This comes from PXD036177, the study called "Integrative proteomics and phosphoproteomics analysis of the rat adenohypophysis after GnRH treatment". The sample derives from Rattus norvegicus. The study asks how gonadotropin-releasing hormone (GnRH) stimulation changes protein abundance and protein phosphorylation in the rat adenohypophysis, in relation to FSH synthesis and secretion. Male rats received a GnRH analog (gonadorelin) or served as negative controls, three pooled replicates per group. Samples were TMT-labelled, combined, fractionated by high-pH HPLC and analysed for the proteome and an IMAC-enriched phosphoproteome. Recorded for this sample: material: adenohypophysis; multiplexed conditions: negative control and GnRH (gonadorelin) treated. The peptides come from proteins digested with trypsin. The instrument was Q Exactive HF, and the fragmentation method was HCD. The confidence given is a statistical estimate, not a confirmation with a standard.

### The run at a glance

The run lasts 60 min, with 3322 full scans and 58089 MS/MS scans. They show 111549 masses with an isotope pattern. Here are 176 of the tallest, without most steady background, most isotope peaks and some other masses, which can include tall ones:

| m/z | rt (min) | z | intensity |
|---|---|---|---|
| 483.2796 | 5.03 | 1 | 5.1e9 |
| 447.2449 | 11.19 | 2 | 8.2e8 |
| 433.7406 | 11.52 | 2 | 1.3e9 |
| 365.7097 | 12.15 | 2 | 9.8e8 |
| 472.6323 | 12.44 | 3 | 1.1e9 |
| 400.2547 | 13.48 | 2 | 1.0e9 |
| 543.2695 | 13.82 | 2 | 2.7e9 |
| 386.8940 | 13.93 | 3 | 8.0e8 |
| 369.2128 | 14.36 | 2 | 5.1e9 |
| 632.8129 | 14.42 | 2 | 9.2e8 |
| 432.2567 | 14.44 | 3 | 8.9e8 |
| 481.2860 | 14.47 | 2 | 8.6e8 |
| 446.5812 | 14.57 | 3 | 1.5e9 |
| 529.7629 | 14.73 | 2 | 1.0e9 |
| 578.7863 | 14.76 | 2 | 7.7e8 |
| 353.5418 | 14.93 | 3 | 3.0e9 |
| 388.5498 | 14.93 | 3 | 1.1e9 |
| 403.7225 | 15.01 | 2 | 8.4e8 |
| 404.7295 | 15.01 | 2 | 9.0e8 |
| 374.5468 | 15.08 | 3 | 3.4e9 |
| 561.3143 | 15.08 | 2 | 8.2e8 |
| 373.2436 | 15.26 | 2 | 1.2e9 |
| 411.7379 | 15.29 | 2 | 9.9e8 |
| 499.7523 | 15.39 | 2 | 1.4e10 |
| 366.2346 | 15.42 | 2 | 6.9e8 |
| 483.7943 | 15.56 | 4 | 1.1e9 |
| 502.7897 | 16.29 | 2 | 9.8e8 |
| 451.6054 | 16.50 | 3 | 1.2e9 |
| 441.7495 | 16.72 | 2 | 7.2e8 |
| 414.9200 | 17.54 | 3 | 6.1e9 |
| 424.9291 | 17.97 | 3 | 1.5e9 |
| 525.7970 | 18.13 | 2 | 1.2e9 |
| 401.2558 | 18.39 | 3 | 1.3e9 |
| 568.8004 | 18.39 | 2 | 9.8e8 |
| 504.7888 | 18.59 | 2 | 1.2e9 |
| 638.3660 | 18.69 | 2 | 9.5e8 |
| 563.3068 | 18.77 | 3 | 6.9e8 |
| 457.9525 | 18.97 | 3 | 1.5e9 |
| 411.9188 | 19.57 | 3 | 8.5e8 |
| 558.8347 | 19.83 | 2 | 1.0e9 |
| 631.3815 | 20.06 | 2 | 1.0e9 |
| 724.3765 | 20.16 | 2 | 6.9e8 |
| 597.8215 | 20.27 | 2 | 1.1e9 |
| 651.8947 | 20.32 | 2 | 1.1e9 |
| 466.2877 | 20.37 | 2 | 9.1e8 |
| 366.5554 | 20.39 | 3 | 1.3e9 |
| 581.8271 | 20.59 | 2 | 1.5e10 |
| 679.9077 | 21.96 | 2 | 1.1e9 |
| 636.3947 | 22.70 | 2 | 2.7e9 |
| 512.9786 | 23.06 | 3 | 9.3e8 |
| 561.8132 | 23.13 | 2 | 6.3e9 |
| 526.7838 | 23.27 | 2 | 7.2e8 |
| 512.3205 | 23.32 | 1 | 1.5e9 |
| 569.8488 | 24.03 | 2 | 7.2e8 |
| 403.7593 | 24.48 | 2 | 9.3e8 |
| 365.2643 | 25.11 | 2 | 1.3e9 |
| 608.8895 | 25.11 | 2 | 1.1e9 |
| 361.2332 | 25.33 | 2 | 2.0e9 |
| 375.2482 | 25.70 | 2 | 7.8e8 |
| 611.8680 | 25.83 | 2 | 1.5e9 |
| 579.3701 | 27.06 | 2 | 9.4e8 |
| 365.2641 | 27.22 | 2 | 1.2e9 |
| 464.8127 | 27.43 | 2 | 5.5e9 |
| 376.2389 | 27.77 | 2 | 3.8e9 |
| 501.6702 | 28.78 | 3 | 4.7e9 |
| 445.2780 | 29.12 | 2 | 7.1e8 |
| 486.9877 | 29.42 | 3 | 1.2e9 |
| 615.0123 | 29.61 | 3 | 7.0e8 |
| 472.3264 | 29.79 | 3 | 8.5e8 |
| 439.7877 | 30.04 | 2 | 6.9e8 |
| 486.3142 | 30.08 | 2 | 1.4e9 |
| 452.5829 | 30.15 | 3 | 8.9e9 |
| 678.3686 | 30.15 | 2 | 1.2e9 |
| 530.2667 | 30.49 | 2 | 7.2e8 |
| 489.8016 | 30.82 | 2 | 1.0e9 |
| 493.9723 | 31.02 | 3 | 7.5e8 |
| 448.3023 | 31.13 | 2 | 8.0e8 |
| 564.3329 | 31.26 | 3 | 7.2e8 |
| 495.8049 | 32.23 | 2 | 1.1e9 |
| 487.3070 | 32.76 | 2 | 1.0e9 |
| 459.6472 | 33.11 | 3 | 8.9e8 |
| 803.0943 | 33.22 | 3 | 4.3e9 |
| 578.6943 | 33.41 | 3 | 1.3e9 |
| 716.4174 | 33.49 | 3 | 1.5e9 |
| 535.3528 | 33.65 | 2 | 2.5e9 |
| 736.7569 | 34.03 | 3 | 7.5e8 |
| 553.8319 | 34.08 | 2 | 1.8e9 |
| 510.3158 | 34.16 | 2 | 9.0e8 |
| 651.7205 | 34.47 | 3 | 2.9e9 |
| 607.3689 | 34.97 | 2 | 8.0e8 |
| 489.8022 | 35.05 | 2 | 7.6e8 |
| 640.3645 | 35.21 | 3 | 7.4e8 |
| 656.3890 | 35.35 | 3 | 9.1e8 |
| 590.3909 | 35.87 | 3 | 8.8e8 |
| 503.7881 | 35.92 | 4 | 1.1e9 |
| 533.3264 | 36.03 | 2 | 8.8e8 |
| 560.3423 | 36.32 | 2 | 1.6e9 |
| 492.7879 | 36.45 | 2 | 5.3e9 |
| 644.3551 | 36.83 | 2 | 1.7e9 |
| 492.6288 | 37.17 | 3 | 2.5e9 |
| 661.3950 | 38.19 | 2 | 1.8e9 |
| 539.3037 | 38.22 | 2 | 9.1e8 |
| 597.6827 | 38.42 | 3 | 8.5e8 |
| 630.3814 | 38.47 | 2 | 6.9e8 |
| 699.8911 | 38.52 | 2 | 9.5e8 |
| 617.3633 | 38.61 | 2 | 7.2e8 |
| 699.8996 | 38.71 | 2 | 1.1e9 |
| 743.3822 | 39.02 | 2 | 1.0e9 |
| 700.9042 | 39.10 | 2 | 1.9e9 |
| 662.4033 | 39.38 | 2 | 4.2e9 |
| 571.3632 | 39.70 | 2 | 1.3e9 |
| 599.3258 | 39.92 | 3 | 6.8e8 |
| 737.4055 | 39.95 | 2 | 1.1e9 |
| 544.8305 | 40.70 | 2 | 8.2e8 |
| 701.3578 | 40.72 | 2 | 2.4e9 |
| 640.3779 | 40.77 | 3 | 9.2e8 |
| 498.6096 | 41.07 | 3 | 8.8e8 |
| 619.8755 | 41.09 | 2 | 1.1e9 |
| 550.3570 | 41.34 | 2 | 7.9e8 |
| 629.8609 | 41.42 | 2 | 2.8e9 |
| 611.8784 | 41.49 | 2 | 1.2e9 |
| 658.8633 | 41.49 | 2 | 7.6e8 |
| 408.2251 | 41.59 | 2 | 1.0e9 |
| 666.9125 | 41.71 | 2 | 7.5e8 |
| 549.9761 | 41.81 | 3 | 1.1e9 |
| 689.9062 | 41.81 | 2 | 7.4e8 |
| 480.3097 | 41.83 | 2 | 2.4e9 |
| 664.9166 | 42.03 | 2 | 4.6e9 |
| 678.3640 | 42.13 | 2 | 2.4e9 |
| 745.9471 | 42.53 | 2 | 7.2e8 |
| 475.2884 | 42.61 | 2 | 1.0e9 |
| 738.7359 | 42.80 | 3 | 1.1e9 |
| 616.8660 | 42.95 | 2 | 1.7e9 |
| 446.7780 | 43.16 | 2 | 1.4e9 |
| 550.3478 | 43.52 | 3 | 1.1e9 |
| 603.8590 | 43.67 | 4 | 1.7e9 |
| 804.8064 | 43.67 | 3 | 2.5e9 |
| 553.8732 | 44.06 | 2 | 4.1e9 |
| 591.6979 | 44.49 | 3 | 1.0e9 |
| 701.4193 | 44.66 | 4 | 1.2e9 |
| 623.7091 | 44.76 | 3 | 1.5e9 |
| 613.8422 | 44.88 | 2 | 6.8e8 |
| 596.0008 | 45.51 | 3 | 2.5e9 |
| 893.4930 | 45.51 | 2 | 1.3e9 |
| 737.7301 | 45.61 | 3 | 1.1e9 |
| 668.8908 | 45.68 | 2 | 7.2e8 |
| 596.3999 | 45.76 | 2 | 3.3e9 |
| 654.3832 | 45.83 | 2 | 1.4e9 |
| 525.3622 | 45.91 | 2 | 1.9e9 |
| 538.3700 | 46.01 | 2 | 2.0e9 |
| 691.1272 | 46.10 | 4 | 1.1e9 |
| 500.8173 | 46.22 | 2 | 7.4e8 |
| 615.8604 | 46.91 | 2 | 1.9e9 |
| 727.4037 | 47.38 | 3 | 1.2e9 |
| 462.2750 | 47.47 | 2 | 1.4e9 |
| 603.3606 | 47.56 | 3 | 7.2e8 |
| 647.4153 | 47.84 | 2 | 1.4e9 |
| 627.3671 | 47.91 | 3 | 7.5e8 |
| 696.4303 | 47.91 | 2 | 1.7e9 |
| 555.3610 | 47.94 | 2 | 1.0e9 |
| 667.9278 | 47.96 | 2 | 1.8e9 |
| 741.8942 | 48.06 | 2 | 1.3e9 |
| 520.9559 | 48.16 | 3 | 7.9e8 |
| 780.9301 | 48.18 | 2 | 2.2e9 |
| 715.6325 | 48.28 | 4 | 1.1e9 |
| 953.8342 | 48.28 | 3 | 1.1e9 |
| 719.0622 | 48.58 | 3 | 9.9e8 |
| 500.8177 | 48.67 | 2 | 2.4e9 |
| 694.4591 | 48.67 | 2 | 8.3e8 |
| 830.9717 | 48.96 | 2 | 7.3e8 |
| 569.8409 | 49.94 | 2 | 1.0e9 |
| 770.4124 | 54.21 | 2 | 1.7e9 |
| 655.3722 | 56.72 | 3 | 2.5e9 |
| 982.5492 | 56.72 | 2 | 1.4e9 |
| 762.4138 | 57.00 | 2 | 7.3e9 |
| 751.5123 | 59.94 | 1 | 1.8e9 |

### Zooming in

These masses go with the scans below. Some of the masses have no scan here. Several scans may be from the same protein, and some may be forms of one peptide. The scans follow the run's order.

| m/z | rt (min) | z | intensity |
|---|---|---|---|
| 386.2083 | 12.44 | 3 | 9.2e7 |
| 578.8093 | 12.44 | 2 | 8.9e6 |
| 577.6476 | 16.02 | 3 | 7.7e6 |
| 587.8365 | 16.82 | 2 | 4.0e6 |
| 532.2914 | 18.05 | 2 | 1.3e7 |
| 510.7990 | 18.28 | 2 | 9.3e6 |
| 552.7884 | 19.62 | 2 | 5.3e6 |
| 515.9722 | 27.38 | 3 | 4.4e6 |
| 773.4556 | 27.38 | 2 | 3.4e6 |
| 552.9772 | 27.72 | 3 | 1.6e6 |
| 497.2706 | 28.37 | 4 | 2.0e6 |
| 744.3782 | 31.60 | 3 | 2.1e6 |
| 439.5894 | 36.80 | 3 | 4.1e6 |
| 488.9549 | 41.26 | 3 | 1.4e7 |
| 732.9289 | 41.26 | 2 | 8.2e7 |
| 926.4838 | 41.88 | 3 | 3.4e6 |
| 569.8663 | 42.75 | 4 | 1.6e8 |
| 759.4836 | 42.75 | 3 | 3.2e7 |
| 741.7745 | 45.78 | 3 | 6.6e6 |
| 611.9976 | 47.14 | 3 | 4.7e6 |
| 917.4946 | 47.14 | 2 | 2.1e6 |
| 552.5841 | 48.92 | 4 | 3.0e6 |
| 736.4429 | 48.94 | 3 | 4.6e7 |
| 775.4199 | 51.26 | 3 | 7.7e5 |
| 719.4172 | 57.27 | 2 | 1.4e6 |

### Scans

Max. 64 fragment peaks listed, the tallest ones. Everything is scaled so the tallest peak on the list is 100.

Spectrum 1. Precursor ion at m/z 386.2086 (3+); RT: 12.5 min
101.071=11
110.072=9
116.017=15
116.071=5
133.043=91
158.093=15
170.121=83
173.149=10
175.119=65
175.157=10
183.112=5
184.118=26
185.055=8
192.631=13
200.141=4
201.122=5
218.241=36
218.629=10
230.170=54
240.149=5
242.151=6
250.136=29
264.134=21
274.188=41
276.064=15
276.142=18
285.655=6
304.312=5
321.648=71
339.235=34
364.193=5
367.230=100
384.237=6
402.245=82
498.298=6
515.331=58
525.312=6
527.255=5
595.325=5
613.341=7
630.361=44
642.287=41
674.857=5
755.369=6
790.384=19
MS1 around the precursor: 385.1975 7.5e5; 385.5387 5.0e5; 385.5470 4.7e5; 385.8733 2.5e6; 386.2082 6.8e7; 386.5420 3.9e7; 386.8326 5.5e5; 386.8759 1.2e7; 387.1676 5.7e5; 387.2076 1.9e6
Fragment matches: 367.230 is b(1), 133.043 is imm(C(cam)), 402.245 is y(3), 321.648 is b(3)++, 175.119 is y(1), 515.331 is y(4), 230.170 is cleaved tag, 630.361 is y(5), 274.188 is y(2), 642.287 is b(3), 339.235 is a(1), 184.118 is b(1)++, 264.134 is b(2)++, 790.384 is y(6), 158.093 is y(1)-NH3, 276.064 is internal-C[Carbamidomethyl]D, 101.071 is imm(Q), 110.072 is imm(H), 384.237 is y(3)-H2O, 242.151 is internal-LQ, 755.369 is b(4)
Top candidate: [TMT6plex]-HC[Carbamidomethyl]DLQVR (confident)
Source protein: Eukaryotic translation initiation factor 3 subunit A (Eif3a, Q1JU68)

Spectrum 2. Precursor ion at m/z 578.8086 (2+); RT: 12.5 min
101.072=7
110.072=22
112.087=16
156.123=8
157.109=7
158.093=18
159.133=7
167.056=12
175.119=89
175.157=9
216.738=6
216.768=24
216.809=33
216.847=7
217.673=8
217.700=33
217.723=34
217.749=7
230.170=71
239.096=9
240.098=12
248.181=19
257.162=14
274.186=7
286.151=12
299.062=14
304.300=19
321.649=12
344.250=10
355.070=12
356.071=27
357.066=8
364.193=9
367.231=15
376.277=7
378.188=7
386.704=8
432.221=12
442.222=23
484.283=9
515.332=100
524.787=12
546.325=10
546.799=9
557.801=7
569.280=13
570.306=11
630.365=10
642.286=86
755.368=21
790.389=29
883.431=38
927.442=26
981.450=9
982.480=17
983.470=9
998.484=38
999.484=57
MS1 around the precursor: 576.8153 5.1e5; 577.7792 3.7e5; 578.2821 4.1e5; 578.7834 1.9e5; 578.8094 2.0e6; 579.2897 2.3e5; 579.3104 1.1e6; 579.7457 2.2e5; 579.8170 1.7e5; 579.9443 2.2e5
Same neutral mass as scan 1, in a different charge state and at about the same time. Shared peaks include scan 1's b(1), b(3), b(4), y(1), y(2), y(4), y(5) and y(6).
Fragment matches: 515.332 is y(4), 175.119 is y(1), 642.286 is b(3), 230.170 is cleaved tag, 883.431 is b(5), 790.389 is y(6), 442.222 is b(5)++, 110.072 is imm(H), 755.368 is b(4), 158.093 is y(1)-NH3, 982.480 is b(6), 112.087 is imm(R-NH3), 367.231 is b(1), 257.162 is y(2)-NH3, 570.306 is precursor-NH3++, 630.365 is y(5), 157.109 is y(1)-H2O, 274.186 is y(2), 378.188 is b(4)++, 101.072 is imm(Q)
Top candidate: [TMT6plex]-HC[Carbamidomethyl]DLQVR (confident)
Source protein: Eukaryotic translation initiation factor 3 subunit A (Eif3a, Q1JU68)

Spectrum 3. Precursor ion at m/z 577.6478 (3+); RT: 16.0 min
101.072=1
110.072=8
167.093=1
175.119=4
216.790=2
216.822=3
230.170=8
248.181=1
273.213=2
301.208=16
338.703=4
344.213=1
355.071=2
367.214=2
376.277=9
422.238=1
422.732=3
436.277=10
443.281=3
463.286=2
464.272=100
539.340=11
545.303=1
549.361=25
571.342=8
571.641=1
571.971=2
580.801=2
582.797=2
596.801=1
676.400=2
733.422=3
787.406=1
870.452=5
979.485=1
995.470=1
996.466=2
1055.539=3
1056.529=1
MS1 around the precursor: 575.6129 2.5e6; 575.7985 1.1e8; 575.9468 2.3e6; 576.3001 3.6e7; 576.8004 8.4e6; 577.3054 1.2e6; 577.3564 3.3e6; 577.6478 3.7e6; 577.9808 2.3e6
Fragment matches: 539.340 is y(2), 376.277 is y(1), 571.342 is b(3), 230.170 is cleaved tag, 110.072 is imm(H), 870.452 is b(6), 338.703 is y(3)++, 1055.539 is b(8), 733.422 is y(4), 422.732 is y(5)-NH3++, 443.281 is b(2), 580.801 is y(8)++, 571.971 is precursor-NH3+++, 676.400 is y(3), 367.214 is y(4)++, 596.801 is b(9)++, 344.213 is b(1), 571.641 is precursor-H2O+++, 101.072 is imm(Q)
Top candidate: [TMT6plex]-NVQPSDQGHYK[TMT6plex] (confident)
Source protein: Prostaglandin F2 receptor negative regulator (Ptgfrn, Q62786)

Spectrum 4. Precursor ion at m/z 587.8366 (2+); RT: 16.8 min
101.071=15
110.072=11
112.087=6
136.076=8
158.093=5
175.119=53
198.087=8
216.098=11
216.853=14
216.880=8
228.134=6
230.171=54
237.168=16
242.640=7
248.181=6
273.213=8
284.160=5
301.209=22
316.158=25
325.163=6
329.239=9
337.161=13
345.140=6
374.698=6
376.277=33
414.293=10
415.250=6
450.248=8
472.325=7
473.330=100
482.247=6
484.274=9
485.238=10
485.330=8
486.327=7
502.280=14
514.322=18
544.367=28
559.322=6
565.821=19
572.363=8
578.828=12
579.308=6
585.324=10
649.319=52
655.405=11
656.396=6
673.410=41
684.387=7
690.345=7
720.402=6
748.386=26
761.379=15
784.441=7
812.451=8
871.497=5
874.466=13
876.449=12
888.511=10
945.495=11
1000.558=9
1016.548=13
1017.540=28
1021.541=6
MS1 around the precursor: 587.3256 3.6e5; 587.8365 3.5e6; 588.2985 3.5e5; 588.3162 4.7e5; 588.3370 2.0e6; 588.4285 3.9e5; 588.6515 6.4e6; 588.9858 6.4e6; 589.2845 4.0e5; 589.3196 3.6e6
Fragment matches: 230.171 is cleaved tag, 175.119 is y(1), 673.410 is b(5), 301.209 is b(1), 761.379 is y(7), 337.161 is y(6)-NH3++, 874.466 is y(8), 578.828 is precursor-H2O++, 655.405 is b(5)-H2O, 414.293 is b(2), 485.238 is y(4)-NH3, 1000.558 is b(8), 273.213 is a(1), 485.330 is b(3), 572.363 is b(4), 690.345 is y(6), 112.087 is imm(R-NH3), 158.093 is y(1)-NH3
Top candidate: [TMT6plex]-AIASTPTER (confident)
Source protein: Integrin alpha-2 (Itga2, A0A0G2K470)
Apparently also in the isolation window: [TMT6plex]-NASM[Oxidation]VQSQEAPK[TMT6plex]/3 at m/z 588.65, with 376.277 is y(1), 415.250 is b(2), 473.330 is y(2), 502.280 is b(3), 544.367 is y(3), 649.319 is b(4), 748.386 is b(5), 876.449 is b(6)

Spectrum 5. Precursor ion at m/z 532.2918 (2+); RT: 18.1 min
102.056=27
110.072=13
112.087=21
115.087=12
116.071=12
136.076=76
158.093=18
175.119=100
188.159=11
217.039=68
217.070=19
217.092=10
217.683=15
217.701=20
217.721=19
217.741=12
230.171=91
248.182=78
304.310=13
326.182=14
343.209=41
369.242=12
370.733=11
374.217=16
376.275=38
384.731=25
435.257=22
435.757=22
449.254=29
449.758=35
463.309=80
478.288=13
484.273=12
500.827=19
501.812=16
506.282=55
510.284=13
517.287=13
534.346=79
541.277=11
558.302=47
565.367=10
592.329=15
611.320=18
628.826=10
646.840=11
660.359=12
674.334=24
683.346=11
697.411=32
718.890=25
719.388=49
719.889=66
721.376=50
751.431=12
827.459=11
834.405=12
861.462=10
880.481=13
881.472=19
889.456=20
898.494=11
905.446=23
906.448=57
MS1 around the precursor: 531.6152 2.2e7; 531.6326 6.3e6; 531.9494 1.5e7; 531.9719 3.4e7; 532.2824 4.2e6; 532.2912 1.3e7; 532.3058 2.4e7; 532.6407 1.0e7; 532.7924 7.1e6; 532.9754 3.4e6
Fragment matches: -
Top candidate: none found

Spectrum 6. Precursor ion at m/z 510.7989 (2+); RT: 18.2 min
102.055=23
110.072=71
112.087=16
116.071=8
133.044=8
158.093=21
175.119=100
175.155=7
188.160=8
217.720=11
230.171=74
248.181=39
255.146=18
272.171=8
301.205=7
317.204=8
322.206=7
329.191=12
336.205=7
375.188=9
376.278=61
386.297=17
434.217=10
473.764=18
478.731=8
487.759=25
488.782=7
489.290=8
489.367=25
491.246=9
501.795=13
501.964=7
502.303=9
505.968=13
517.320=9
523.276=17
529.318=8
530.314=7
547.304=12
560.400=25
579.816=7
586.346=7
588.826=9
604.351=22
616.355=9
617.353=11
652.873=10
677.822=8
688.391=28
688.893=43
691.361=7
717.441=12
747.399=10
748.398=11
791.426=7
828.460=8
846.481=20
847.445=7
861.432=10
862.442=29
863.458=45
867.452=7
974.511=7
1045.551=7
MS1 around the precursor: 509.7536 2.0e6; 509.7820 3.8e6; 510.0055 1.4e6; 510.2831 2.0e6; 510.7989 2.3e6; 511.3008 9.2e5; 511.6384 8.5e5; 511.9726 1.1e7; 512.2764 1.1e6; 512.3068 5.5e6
Fragment matches: 175.119 is y(1), 230.171 is cleaved tag, 102.055 is imm(E), 604.351 is b(4), 158.093 is y(1)-NH3, 846.481 is b(6), 112.087 is imm(R-NH3), 501.795 is precursor-H2O++, 717.441 is b(5), 517.320 is b(3), 317.204 is b(1), 586.346 is b(4)-H2O
Top candidate: [TMT6plex]-STVSLER (fairly confident)
Source protein: Prostaglandin F2 receptor negative regulator (Ptgfrn, Q62786)

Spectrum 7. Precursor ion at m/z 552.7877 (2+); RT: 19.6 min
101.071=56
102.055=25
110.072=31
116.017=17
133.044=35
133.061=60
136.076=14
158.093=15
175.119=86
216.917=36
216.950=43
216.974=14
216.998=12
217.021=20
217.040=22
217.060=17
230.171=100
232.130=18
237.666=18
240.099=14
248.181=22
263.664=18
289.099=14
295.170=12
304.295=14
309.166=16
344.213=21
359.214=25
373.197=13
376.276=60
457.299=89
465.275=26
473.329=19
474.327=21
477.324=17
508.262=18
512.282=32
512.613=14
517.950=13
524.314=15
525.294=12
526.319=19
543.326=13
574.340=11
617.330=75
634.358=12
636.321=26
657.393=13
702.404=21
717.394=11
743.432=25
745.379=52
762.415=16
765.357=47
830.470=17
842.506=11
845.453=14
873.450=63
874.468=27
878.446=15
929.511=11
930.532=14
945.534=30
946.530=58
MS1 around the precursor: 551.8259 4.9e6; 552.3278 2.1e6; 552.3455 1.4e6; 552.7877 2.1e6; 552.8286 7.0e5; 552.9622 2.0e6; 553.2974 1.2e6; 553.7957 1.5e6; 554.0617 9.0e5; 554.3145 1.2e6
Fragment matches: 230.171 is cleaved tag, 457.299 is b(2), 617.330 is b(3), 873.450 is b(5), 133.061 is y(1), 101.071 is imm(Q), 133.044 is imm(C(cam)), 344.213 is b(1), 232.130 is y(2), 845.453 is a(5)
Top candidate: [TMT6plex]-NIC[Carbamidomethyl]QQVN (confident)
Source protein: Eukaryotic translation initiation factor 3 subunit A (Eif3a, Q1JU68)

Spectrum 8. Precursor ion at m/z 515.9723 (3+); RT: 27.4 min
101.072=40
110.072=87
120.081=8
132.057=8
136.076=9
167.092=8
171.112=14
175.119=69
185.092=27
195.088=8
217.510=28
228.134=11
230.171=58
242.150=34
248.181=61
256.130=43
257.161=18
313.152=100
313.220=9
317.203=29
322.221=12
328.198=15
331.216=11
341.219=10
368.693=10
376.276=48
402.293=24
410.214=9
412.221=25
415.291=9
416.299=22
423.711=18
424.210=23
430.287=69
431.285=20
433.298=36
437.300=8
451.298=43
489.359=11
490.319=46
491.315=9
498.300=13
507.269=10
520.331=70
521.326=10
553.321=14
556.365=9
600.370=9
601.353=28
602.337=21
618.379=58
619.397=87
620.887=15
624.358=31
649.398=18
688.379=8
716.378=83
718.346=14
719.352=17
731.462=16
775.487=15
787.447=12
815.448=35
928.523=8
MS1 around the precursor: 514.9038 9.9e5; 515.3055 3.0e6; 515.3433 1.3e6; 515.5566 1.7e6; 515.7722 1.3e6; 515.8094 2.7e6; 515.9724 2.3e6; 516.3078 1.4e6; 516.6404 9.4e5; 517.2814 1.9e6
Fragment matches: 716.378 is b(5), 230.171 is cleaved tag, 618.379 is y(3), 376.276 is y(1), 490.319 is y(2), 101.072 is imm(Q), 815.448 is b(6), 601.353 is y(3)-NH3, 602.337 is b(4), 731.462 is y(4), 787.447 is a(6), 331.216 is b(1), 341.219 is internal-VLQ, 600.370 is y(3)-H2O, 928.523 is b(7)
Top candidate: [TMT6plex]-TPSSNVLQNK[TMT6plex] (confident)
Source protein: Receptor-interacting serine/threonine-protein kinase 2 (Ripk2, A6IIB5)

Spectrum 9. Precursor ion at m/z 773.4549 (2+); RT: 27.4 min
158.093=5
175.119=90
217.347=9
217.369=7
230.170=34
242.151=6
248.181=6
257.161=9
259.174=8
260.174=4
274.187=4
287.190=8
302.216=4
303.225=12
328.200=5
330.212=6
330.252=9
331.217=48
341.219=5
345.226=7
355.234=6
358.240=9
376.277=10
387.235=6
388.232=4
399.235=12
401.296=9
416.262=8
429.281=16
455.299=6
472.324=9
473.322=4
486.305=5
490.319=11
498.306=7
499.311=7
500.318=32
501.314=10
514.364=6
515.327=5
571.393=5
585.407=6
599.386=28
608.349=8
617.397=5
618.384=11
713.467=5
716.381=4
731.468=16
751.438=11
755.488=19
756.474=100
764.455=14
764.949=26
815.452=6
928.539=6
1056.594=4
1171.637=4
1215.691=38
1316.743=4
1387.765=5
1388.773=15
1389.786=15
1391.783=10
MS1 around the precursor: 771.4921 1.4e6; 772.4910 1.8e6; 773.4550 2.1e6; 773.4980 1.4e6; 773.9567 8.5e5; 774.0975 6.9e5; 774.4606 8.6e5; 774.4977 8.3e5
Same neutral mass as scan 8, at another charge and at about the same time. Recurring here: that scan's b(1), b(5), b(6), b(7), y(1), y(2), y(3) and y(4).
Fragment matches: 331.217 is b(1), 1215.691 is y(9), 230.170 is cleaved tag, 764.949 is precursor-NH3++, 731.468 is y(4), 764.455 is precursor-H2O++, 303.225 is a(1), 618.384 is y(3), 490.319 is y(2), 376.277 is y(1), 608.349 is y(9)++, 928.539 is b(7), 815.452 is b(6), 341.219 is internal-VLQ, 1056.594 is b(8), 716.381 is b(5)
Top candidate: [TMT6plex]-TPSSNVLQNK[TMT6plex] (confident)
Source protein: Receptor-interacting serine/threonine-protein kinase 2 (Ripk2, A6IIB5)

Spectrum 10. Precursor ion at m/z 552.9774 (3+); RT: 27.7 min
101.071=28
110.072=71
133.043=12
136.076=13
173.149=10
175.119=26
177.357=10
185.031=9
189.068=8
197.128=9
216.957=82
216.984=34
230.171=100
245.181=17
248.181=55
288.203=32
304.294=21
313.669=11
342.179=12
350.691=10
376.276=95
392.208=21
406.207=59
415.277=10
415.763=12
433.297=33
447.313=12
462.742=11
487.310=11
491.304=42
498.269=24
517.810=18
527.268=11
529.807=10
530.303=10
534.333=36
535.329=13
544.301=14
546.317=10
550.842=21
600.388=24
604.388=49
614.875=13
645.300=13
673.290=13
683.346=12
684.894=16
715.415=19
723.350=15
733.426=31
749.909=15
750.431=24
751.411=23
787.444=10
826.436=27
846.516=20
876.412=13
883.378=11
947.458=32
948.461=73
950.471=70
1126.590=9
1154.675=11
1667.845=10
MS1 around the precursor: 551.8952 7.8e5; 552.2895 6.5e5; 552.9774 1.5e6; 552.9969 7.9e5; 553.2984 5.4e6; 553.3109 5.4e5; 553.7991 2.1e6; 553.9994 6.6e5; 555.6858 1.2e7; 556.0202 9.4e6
Fragment matches: 230.171 is cleaved tag, 376.276 is y(1), 110.072 is imm(H), 406.207 is b(5)++, 604.388 is y(3), 491.304 is y(2), 733.426 is y(4), 101.071 is imm(Q), 498.269 is b(2), 846.516 is y(5), 715.415 is y(4)-H2O, 683.346 is b(4), 342.179 is b(4)++, 527.268 is b(7)++, 462.742 is b(6)++, 313.669 is b(3)++
Top candidate: [TMT6plex]-MHQGQLEIDK[TMT6plex] (confident)
Source protein: Phosphatidate cytidylyltransferase, mitochondrial (Tamm41, D3ZKT0)

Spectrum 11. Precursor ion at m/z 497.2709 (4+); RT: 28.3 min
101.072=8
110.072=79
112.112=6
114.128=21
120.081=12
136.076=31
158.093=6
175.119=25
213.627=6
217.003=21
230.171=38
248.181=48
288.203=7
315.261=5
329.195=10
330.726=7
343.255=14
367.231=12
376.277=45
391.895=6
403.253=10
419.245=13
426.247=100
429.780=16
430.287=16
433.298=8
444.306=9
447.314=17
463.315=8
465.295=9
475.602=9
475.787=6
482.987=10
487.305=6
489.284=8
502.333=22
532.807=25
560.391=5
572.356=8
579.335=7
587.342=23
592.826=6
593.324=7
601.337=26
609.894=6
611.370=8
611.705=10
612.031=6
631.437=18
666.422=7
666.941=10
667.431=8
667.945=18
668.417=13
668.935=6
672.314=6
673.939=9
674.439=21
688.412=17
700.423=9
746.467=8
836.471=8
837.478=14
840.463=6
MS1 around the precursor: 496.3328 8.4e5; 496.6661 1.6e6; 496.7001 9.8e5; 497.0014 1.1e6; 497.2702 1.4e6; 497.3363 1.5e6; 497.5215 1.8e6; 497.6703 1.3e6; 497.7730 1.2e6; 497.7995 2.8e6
Fragment matches: 426.247 is y(4), 110.072 is imm(H), 230.171 is cleaved tag, 601.337 is b(8)++, 532.807 is b(7)++, 175.119 is y(1), 837.478 is b(5), 419.245 is b(5)++, 329.195 is y(3), 444.306 is b(2), 700.423 is b(4), 101.072 is imm(Q), 572.356 is b(3), 593.324 is b(8)-NH3++ isotope, 672.314 is y(6), 475.787 is b(6)++, 158.093 is y(1)-NH3, 592.826 is b(8)-NH3++, 213.627 is y(4)++
Top candidate: [TMT6plex]-TLQQHINHIMDPPGR (confident)
Source protein: Phosphatidate cytidylyltransferase, mitochondrial (Tamm41, D3ZKT0)

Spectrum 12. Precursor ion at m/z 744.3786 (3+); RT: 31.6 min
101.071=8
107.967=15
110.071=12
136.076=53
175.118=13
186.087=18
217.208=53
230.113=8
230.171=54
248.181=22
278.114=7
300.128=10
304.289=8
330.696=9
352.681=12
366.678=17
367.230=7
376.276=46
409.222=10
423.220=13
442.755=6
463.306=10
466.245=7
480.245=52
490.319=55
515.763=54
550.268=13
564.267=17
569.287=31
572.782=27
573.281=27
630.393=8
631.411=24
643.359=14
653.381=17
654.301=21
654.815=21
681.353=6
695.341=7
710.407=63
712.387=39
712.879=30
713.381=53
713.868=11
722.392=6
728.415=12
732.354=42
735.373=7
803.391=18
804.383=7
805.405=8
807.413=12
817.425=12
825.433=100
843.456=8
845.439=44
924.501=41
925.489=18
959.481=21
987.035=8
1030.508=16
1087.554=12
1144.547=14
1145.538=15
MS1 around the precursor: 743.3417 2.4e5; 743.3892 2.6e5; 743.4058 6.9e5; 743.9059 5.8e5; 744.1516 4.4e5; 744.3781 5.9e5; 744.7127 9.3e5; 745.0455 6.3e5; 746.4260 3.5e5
Fragment matches: 825.433 is y(5), 710.407 is y(4), 490.319 is y(2), 515.763 is b(7)++, 230.171 is cleaved tag, 136.076 is imm(Y), 480.245 is b(6)++, 376.276 is y(1), 845.439 is b(5), 732.354 is b(4), 924.501 is y(6), 569.287 is b(3), 572.782 is b(8)++, 573.281 is b(8)++ isotope, 959.481 is b(6), 186.087 is internal-NA, 366.678 is b(4)++, 653.381 is y(3), 564.267 is b(8)-NH3++, 1030.508 is b(7), 1144.547 is b(8), 423.220 is b(5)++, 1087.554 is y(7), 807.413 is y(5)-H2O, 110.071 is imm(H), 300.128 is internal-NAN, 695.341 is b(10)-NH3++, 278.114 is internal-NY, 367.230 is b(1)
Top candidate: [TMT6plex]-HSDYINANYVDGYNK[TMT6plex] (confident)
Source protein: Receptor-type tyrosine-protein phosphatase gamma (Ptprg, F1LP13)

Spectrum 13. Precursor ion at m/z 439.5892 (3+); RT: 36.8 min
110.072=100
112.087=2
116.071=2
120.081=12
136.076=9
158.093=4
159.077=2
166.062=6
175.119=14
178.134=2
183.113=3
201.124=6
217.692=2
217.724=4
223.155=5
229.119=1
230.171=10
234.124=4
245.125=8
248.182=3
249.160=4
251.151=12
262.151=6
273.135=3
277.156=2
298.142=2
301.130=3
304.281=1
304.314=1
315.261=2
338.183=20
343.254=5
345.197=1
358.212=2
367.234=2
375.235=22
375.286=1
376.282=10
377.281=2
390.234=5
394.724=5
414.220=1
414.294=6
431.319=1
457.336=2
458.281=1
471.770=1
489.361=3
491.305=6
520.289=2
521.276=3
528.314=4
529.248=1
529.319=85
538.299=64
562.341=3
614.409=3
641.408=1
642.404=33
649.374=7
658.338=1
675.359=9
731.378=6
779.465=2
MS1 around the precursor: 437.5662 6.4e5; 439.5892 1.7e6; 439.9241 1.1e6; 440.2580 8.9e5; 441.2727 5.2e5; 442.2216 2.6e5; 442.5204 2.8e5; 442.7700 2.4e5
Fragment matches: 110.072 is imm(H), 529.319 is b(3), 538.299 is y(4), 642.404 is b(4), 375.235 is y(3), 338.183 is y(5)++, 175.119 is y(1), 251.151 is internal-LH, 230.171 is cleaved tag, 136.076 is imm(Y), 675.359 is y(5), 245.125 is y(2)-NH3, 201.124 is internal-LS, 262.151 is y(2), 414.294 is b(2), 390.234 is b(5)++, 394.724 is y(6)++, 343.254 is b(1), 223.155 is internal-LH-CO, 528.314 is b(7)++, 158.093 is y(1)-NH3, 249.160 is internal-YL-CO, 273.135 is internal-HY-CO, 301.130 is internal-HY, 614.409 is a(4), 183.113 is internal-LS-H2O, 521.276 is y(4)-NH3, 315.261 is a(1), 520.289 is y(4)-H2O, 358.212 is y(3)-NH3, 112.087 is imm(R-NH3), 779.465 is b(5), 277.156 is internal-YL, 229.119 is internal-DL, 471.770 is b(6)++, 658.338 is y(5)-NH3
Top candidate: [TMT6plex]-LADLHYLSR (confident)
Source protein: Receptor-interacting serine/threonine-protein kinase 2 (Ripk2, A6IIB5)

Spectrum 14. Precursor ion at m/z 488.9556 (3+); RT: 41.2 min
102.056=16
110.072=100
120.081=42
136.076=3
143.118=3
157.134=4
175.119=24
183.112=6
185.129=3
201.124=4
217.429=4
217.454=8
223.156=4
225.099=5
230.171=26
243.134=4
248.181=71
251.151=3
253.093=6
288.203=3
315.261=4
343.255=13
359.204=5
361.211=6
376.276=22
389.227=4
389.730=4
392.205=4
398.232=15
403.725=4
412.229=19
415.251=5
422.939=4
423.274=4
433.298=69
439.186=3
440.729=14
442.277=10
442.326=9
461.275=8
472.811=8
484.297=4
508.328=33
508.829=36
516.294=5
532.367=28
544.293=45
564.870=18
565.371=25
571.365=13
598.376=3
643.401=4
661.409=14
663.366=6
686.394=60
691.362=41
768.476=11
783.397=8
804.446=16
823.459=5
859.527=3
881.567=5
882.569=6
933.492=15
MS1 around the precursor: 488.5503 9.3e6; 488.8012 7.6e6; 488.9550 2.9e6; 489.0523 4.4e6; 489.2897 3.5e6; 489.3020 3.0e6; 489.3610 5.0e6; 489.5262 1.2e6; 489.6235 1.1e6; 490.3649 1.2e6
Fragment matches: 433.298 is y(2), 544.293 is b(3), 120.081 is imm(F), 691.362 is b(4), 532.367 is y(3), 230.171 is cleaved tag, 376.276 is y(1), 804.446 is b(5), 102.056 is imm(E), 933.492 is b(6), 661.409 is y(4), 663.366 is a(4), 516.294 is a(3), 415.251 is b(2), 643.401 is y(4)-H2O
Top candidate: [TMT6plex]-ANEFLEVGK[TMT6plex] (confident)
Source protein: Eukaryotic translation initiation factor 3 subunit A (Eif3a, Q1JU68)

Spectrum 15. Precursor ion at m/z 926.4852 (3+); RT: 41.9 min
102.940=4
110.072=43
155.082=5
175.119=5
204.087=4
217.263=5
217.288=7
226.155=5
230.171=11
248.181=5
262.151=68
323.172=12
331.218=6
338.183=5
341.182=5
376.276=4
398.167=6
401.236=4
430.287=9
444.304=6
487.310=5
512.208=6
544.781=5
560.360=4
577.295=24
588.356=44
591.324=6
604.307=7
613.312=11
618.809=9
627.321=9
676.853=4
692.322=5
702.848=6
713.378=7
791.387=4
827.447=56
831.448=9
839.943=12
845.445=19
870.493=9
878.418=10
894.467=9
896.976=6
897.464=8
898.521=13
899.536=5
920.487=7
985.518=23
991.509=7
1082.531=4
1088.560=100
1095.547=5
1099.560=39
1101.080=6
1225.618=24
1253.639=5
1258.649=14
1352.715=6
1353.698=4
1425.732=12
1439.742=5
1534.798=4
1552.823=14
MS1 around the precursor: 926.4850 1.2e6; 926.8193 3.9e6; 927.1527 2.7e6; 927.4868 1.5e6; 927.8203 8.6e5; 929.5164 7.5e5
Fragment matches: 1088.560 is y(10), 262.151 is y(2), 588.356 is b(4), 110.072 is imm(H), 1099.560 is b(9), 577.295 is y(5), 1225.618 is y(11), 985.518 is b(8), 845.445 is b(15)++, 1552.823 is b(14), 1258.649 is b(23)++, 839.943 is y(16)++, 1425.732 is y(13), 613.312 is y(11)++, 230.171 is cleaved tag, 878.418 is y(8), 870.493 is b(7), 430.287 is b(2), 991.509 is y(9), 604.307 is y(11)-H2O++, 920.487 is precursor-H2O+++, 713.378 is y(13)++, 1352.715 is b(12), 331.218 is b(1), 398.167 is internal-PGQD, 591.324 is internal-PGVSLH, 512.208 is internal-PGQDN, 1101.080 is b(20)++, 692.322 is y(6), 175.119 is y(1), 338.183 is internal-SLH, 1095.547 is y(21)++, 1253.639 is b(11), 155.082 is internal-PG, 341.182 is internal-PGVS, 487.310 is b(3), 544.781 is y(10)++, 1439.742 is b(13), 1534.798 is b(14)-H2O, 1082.531 is b(9)-NH3, 560.360 is a(4), 791.387 is y(7)
Top candidate: [TMT6plex]-TVGTPGQDNPGVSLHPLSVDSLDSR (confident)
Source protein: Rho guanine nucleotide exchange factor 1 (Arhgef1, Q9Z1I6)

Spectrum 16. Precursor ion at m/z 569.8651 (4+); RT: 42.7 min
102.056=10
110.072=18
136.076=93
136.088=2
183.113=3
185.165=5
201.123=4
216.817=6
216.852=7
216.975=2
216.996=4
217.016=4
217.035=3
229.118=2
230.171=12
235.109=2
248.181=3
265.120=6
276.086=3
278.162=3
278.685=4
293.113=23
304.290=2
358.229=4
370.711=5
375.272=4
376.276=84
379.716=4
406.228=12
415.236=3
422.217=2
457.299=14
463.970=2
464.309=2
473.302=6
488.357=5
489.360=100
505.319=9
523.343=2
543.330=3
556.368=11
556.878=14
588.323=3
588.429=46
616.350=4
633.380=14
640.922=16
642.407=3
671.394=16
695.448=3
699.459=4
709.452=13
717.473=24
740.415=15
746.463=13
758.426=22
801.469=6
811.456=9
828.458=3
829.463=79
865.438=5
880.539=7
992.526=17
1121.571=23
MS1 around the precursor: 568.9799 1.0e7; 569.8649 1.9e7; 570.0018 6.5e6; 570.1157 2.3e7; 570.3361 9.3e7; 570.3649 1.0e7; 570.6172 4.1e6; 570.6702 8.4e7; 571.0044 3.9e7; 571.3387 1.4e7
Fragment matches: 376.276 is y(1), 110.072 is imm(H), 640.922 is b(8)++, 633.380 is y(3), 556.878 is b(6)++, 746.463 is y(4), 709.452 is b(9)++, 230.171 is cleaved tag, 102.056 is imm(E), 505.319 is y(2), 473.302 is b(9)+++, 699.459 is internal-EVIK[TMT6plex], 616.350 is y(3)-NH3, 642.407 is b(4), 543.330 is b(3)
Top candidate: [TMT6plex]-ALEVIK[TMT6plex]PAHILQEK[TMT6plex] (confident)
Source protein: Eukaryotic translation initiation factor 3 subunit A (Eif3a, Q1JU68)

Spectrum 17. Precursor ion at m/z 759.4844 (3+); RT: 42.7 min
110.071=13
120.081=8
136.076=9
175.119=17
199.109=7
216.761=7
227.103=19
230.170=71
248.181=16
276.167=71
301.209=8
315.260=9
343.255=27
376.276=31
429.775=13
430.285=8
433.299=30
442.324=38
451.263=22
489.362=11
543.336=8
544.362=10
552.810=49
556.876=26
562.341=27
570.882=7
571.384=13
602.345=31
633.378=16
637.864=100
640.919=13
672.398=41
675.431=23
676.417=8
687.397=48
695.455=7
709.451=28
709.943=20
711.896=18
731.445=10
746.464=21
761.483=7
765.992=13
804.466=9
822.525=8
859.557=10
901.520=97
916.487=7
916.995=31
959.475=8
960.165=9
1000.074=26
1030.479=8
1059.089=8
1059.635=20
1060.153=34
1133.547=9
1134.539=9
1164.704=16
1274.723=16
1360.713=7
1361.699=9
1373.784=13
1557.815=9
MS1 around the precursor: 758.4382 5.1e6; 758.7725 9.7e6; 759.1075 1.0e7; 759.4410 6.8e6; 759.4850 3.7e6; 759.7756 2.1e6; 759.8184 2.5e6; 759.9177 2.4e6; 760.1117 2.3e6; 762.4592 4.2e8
The same neutral mass as scan 16, at another charge and at about the same time. The peaks in common include scan 16's b(3), b(6)++, b(8)++, b(9)++, y(1), y(3) and y(4).
Fragment matches: 230.170 is cleaved tag, 376.276 is y(1), 709.451 is b(9)++, 556.876 is b(6)++, 746.464 is y(4), 1164.704 is y(8), 633.378 is y(3), 765.992 is b(10)++, 110.071 is imm(H), 640.919 is b(8)++, 859.557 is y(5), 543.336 is b(3), 301.209 is b(1), 822.525 is b(11)++, 761.483 is y(9)++
Top candidate: [TMT6plex]-ALEVIK[TMT6plex]PAHILQEK[TMT6plex] (confident)
Source protein: Eukaryotic translation initiation factor 3 subunit A (Eif3a, Q1JU68)

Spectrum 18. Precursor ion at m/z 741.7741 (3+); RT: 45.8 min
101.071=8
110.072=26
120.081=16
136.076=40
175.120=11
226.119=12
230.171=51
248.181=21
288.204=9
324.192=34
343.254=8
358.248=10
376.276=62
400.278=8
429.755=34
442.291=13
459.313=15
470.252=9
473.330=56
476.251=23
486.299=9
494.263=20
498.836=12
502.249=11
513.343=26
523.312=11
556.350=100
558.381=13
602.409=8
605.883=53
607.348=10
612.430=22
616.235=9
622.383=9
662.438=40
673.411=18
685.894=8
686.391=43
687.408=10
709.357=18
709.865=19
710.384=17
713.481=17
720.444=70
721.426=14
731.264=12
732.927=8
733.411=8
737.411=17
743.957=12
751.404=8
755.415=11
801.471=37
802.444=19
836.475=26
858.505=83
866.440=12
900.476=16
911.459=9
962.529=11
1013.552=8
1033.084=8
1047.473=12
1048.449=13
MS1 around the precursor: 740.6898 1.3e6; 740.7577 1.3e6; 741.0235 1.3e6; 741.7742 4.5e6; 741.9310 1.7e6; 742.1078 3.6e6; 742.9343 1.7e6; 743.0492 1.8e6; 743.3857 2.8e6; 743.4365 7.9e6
Fragment matches: 556.350 is b(6)++, 720.444 is precursor-CH4SO+++, 376.276 is y(1), 605.883 is b(7)++, 230.171 is cleaved tag, 136.076 is imm(Y), 801.471 is b(10)++, 836.475 is y(5)-CH4SO, 673.411 is y(4)-CH4SO, 737.411 is y(4), 900.476 is y(5), 459.313 is y(2)-CH4SO, 442.291 is b(4)++, 558.381 is y(3)-CH4SO, 498.836 is b(5)++, 743.957 is b(9)++, 523.312 is y(2), 358.248 is b(2)++, 622.383 is y(3), 1013.552 is y(6), 101.071 is imm(Q)
Top candidate: [TMT6plex]-K[TMT6plex]QPALDVLYDVM[Oxidation]K[TMT6plex] (confident)
Source protein: Eukaryotic translation initiation factor 3 subunit A (Eif3a, Q1JU68)

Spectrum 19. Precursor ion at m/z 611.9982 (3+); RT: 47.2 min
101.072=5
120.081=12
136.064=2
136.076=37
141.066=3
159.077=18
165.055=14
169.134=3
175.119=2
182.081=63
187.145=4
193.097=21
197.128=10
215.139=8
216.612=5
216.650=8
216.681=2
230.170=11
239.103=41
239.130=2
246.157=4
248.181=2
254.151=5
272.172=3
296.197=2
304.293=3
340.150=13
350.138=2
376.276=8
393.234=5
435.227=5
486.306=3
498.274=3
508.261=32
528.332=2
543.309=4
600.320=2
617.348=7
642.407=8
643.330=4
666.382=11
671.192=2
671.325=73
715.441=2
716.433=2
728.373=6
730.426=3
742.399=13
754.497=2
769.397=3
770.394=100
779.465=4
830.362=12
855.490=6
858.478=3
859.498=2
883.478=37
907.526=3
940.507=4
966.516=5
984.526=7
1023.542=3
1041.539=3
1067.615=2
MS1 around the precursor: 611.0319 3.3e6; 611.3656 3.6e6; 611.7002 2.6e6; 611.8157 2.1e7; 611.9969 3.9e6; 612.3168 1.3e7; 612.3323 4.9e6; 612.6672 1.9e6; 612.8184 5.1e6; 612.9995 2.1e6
Fragment matches: 120.081 is imm(F), 230.170 is cleaved tag, 617.348 is y(5), 728.373 is b(5), 101.072 is imm(Q), 486.306 is y(4), 858.478 is y(7), 272.172 is y(2), 730.426 is y(6), 175.119 is y(1), 600.320 is b(4)
Top candidate: [TMT6plex]-SPEGQFTQLMTLPR (fairly confident)
Source protein: Phosphatidate cytidylyltransferase, mitochondrial (Tamm41, D3ZKT0)

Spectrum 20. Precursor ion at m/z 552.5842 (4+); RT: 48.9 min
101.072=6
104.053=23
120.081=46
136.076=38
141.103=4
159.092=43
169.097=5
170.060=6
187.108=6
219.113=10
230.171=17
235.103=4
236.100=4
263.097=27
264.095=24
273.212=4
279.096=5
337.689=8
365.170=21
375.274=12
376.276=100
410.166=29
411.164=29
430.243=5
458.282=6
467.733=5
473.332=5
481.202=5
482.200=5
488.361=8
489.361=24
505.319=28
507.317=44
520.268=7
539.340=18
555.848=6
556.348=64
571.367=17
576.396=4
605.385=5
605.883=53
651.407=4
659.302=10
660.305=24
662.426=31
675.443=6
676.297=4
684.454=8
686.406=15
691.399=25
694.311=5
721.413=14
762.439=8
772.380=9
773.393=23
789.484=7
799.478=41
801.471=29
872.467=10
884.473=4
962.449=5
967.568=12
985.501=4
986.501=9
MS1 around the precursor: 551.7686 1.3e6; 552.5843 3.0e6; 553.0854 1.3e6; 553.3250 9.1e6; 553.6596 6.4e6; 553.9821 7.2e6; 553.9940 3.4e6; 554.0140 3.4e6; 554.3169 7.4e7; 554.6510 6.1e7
Compared with scan 18, the neutral mass is about 15.99 Da lighter. Shared peaks include scan 18's b(6)++, b(7)++, b(10)++ and y(1). Shifted by that mass: scan 18's y(2) to 507.317, y(4) to 721.413, y(5) to 884.473.
Fragment matches: 376.276 is y(1), 556.348 is b(6)++, 605.883 is b(7)++, 507.317 is y(2), 136.076 is imm(Y), 662.426 is b(8)++, 801.471 is b(10)++, 104.053 is imm(M), 230.171 is cleaved tag, 721.413 is y(4), 101.072 is imm(Q), 884.473 is y(5)
Top candidate: [TMT6plex]-K[TMT6plex]QPALDVLYDVMK[TMT6plex] (confident)
Source protein: Eukaryotic translation initiation factor 3 subunit A (Eif3a, Q1JU68)

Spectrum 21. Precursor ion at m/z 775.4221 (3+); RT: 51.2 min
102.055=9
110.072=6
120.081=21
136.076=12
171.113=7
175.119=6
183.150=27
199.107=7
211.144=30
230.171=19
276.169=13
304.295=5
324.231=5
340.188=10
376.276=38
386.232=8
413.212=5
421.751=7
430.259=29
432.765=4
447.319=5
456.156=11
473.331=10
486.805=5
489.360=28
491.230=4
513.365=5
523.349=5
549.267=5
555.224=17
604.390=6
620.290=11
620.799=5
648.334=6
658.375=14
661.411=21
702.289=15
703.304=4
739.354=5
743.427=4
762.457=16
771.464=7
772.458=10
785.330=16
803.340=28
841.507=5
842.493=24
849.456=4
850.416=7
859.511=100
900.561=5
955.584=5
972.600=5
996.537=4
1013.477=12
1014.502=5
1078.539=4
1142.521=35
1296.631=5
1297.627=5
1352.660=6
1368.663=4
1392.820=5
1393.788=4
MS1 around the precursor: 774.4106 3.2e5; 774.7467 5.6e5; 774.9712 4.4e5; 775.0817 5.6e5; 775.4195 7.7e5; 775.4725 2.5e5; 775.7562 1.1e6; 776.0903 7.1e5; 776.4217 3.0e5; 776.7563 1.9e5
Fragment matches: 859.511 is y(6), 376.276 is y(1), 1142.521 is b(9), 211.144 is internal-PL, 430.259 is y(6)++, 803.340 is b(6), 489.360 is y(2), 183.150 is internal-PL-CO, 661.411 is y(4), 120.081 is imm(F), 230.171 is cleaved tag, 555.224 is b(4), 762.457 is y(5), 785.330 is b(6)-H2O, 702.289 is b(5), 1013.477 is b(8), 620.290 is b(10)++, 456.156 is b(3), 340.188 is internal-PLE, 102.055 is imm(E), 171.113 is internal-TP-CO, 199.107 is internal-TP, 110.072 is imm(H), 1352.660 is b(11), 604.390 is y(3), 972.600 is y(7), 486.805 is y(7)++, 324.231 is internal-PLL, 841.507 is y(6)-H2O
Top candidate: [Acetyl]-M[Oxidation]EHVFTPLEPLLPTGDLK[TMT6plex] (confident)
Source protein: Thiamine pyrophosphokinase (Tpk1, A0A9K3Y7A3)

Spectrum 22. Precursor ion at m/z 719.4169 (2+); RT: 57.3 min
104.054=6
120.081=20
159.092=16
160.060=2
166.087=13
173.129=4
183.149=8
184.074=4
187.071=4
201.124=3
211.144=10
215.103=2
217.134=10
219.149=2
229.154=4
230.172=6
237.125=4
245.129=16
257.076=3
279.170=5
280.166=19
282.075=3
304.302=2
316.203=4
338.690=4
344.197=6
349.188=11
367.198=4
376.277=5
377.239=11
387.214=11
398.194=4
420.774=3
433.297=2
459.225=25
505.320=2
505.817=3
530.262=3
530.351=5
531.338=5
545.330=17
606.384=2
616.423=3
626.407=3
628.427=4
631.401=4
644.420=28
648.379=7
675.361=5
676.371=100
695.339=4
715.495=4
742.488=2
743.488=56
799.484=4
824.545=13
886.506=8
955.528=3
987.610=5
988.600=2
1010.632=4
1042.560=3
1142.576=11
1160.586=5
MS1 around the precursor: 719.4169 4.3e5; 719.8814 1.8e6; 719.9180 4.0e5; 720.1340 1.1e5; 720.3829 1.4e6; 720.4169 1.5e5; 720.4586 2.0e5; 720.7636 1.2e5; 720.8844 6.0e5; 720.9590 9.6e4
Fragment matches: 743.488 is b(5), 644.420 is b(4), 459.225 is internal-PFVD, 120.081 is imm(F), 166.087 is y(1), 230.172 is cleaved tag, 344.197 is internal-VPF, 531.338 is b(3), 987.610 is b(7), 237.125 is y(2), 695.339 is y(6), 715.495 is a(5), 530.262 is internal-PFVDA, 626.407 is b(4)-H2O, 616.423 is a(4)
Top candidate: [TMT6plex]-LTSLVPFVDAF (confident)
Source protein: Eukaryotic translation initiation factor 3 subunit A (Eif3a, Q1JU68)

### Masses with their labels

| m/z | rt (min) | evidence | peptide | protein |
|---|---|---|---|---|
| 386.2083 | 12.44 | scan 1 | [TMT6plex]-HC[Carbamidomethyl]DLQVR | Eif3a |
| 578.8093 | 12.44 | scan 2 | [TMT6plex]-HC[Carbamidomethyl]DLQVR | Eif3a |
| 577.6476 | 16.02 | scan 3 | [TMT6plex]-NVQPSDQGHYK[TMT6plex] | Ptgfrn |
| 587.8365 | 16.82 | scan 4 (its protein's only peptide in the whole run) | [TMT6plex]-AIASTPTER | Itga2 (rests on one peptide) |
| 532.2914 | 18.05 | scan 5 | unassigned | - |
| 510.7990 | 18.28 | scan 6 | [TMT6plex]-STVSLER | Ptgfrn |
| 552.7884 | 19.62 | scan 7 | [TMT6plex]-NIC[Carbamidomethyl]QQVN | Eif3a |
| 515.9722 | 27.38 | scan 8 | [TMT6plex]-TPSSNVLQNK[TMT6plex] | Ripk2 |
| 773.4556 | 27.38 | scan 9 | [TMT6plex]-TPSSNVLQNK[TMT6plex] | Ripk2 |
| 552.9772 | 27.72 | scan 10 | [TMT6plex]-MHQGQLEIDK[TMT6plex] | Tamm41 |
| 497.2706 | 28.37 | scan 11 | [TMT6plex]-TLQQHINHIMDPPGR | Tamm41 |
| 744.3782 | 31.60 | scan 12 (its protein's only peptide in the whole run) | [TMT6plex]-HSDYINANYVDGYNK[TMT6plex] | Ptprg (rests on one peptide) |
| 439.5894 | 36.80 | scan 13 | [TMT6plex]-LADLHYLSR | Ripk2 |
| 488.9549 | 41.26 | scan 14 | [TMT6plex]-ANEFLEVGK[TMT6plex] | Eif3a |
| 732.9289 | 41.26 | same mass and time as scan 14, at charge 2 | [TMT6plex]-ANEFLEVGK[TMT6plex] | Eif3a |
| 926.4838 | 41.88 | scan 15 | [TMT6plex]-TVGTPGQDNPGVSLHPLSVDSLDSR | Arhgef1 |
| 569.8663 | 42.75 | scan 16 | [TMT6plex]-ALEVIK[TMT6plex]PAHILQEK[TMT6plex] | Eif3a |
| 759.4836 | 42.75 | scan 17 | [TMT6plex]-ALEVIK[TMT6plex]PAHILQEK[TMT6plex] | Eif3a |
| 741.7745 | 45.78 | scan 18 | [TMT6plex]-K[TMT6plex]QPALDVLYDVM[Oxidation]K[TMT6plex] | Eif3a |
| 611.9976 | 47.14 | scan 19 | [TMT6plex]-SPEGQFTQLMTLPR | Tamm41 |
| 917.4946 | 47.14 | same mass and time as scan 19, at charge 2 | [TMT6plex]-SPEGQFTQLMTLPR | Tamm41 |
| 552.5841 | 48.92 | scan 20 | [TMT6plex]-K[TMT6plex]QPALDVLYDVMK[TMT6plex] | Eif3a |
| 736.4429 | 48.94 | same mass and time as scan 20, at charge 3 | [TMT6plex]-K[TMT6plex]QPALDVLYDVMK[TMT6plex] | Eif3a |
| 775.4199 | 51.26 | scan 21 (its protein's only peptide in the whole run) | [Acetyl]-M[Oxidation]EHVFTPLEPLLPTGDLK[TMT6plex] | Tpk1 (rests on one peptide) |
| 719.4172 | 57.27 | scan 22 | [TMT6plex]-LTSLVPFVDAF | Eif3a |

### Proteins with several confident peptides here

- Scans 1, 2, 7, 14, 16, 17, 18, 20 and 22: 6 peptides of Eukaryotic translation initiation factor 3 subunit A (Eif3a, Q1JU68). These scans cover residues 15-36, 76-82, 455-465, 477-483 and 533-546 of its 1354 residues.
- Scans 3 and 6: 2 peptides of Prostaglandin F2 receptor negative regulator (Ptgfrn, Q62786). These scans cover residues 108-118 and 764-770 of its 879 residues.
- Scans 8, 9 and 13: 2 peptides of Receptor-interacting serine/threonine-protein kinase 2 (Ripk2, A6IIB5). These scans cover residues 18-26 and 528-537 of its 539 residues.
- Scans 10, 11 and 19: 3 peptides of Phosphatidate cytidylyltransferase, mitochondrial (Tamm41, D3ZKT0). These scans cover residues 230-268 of its 337 residues.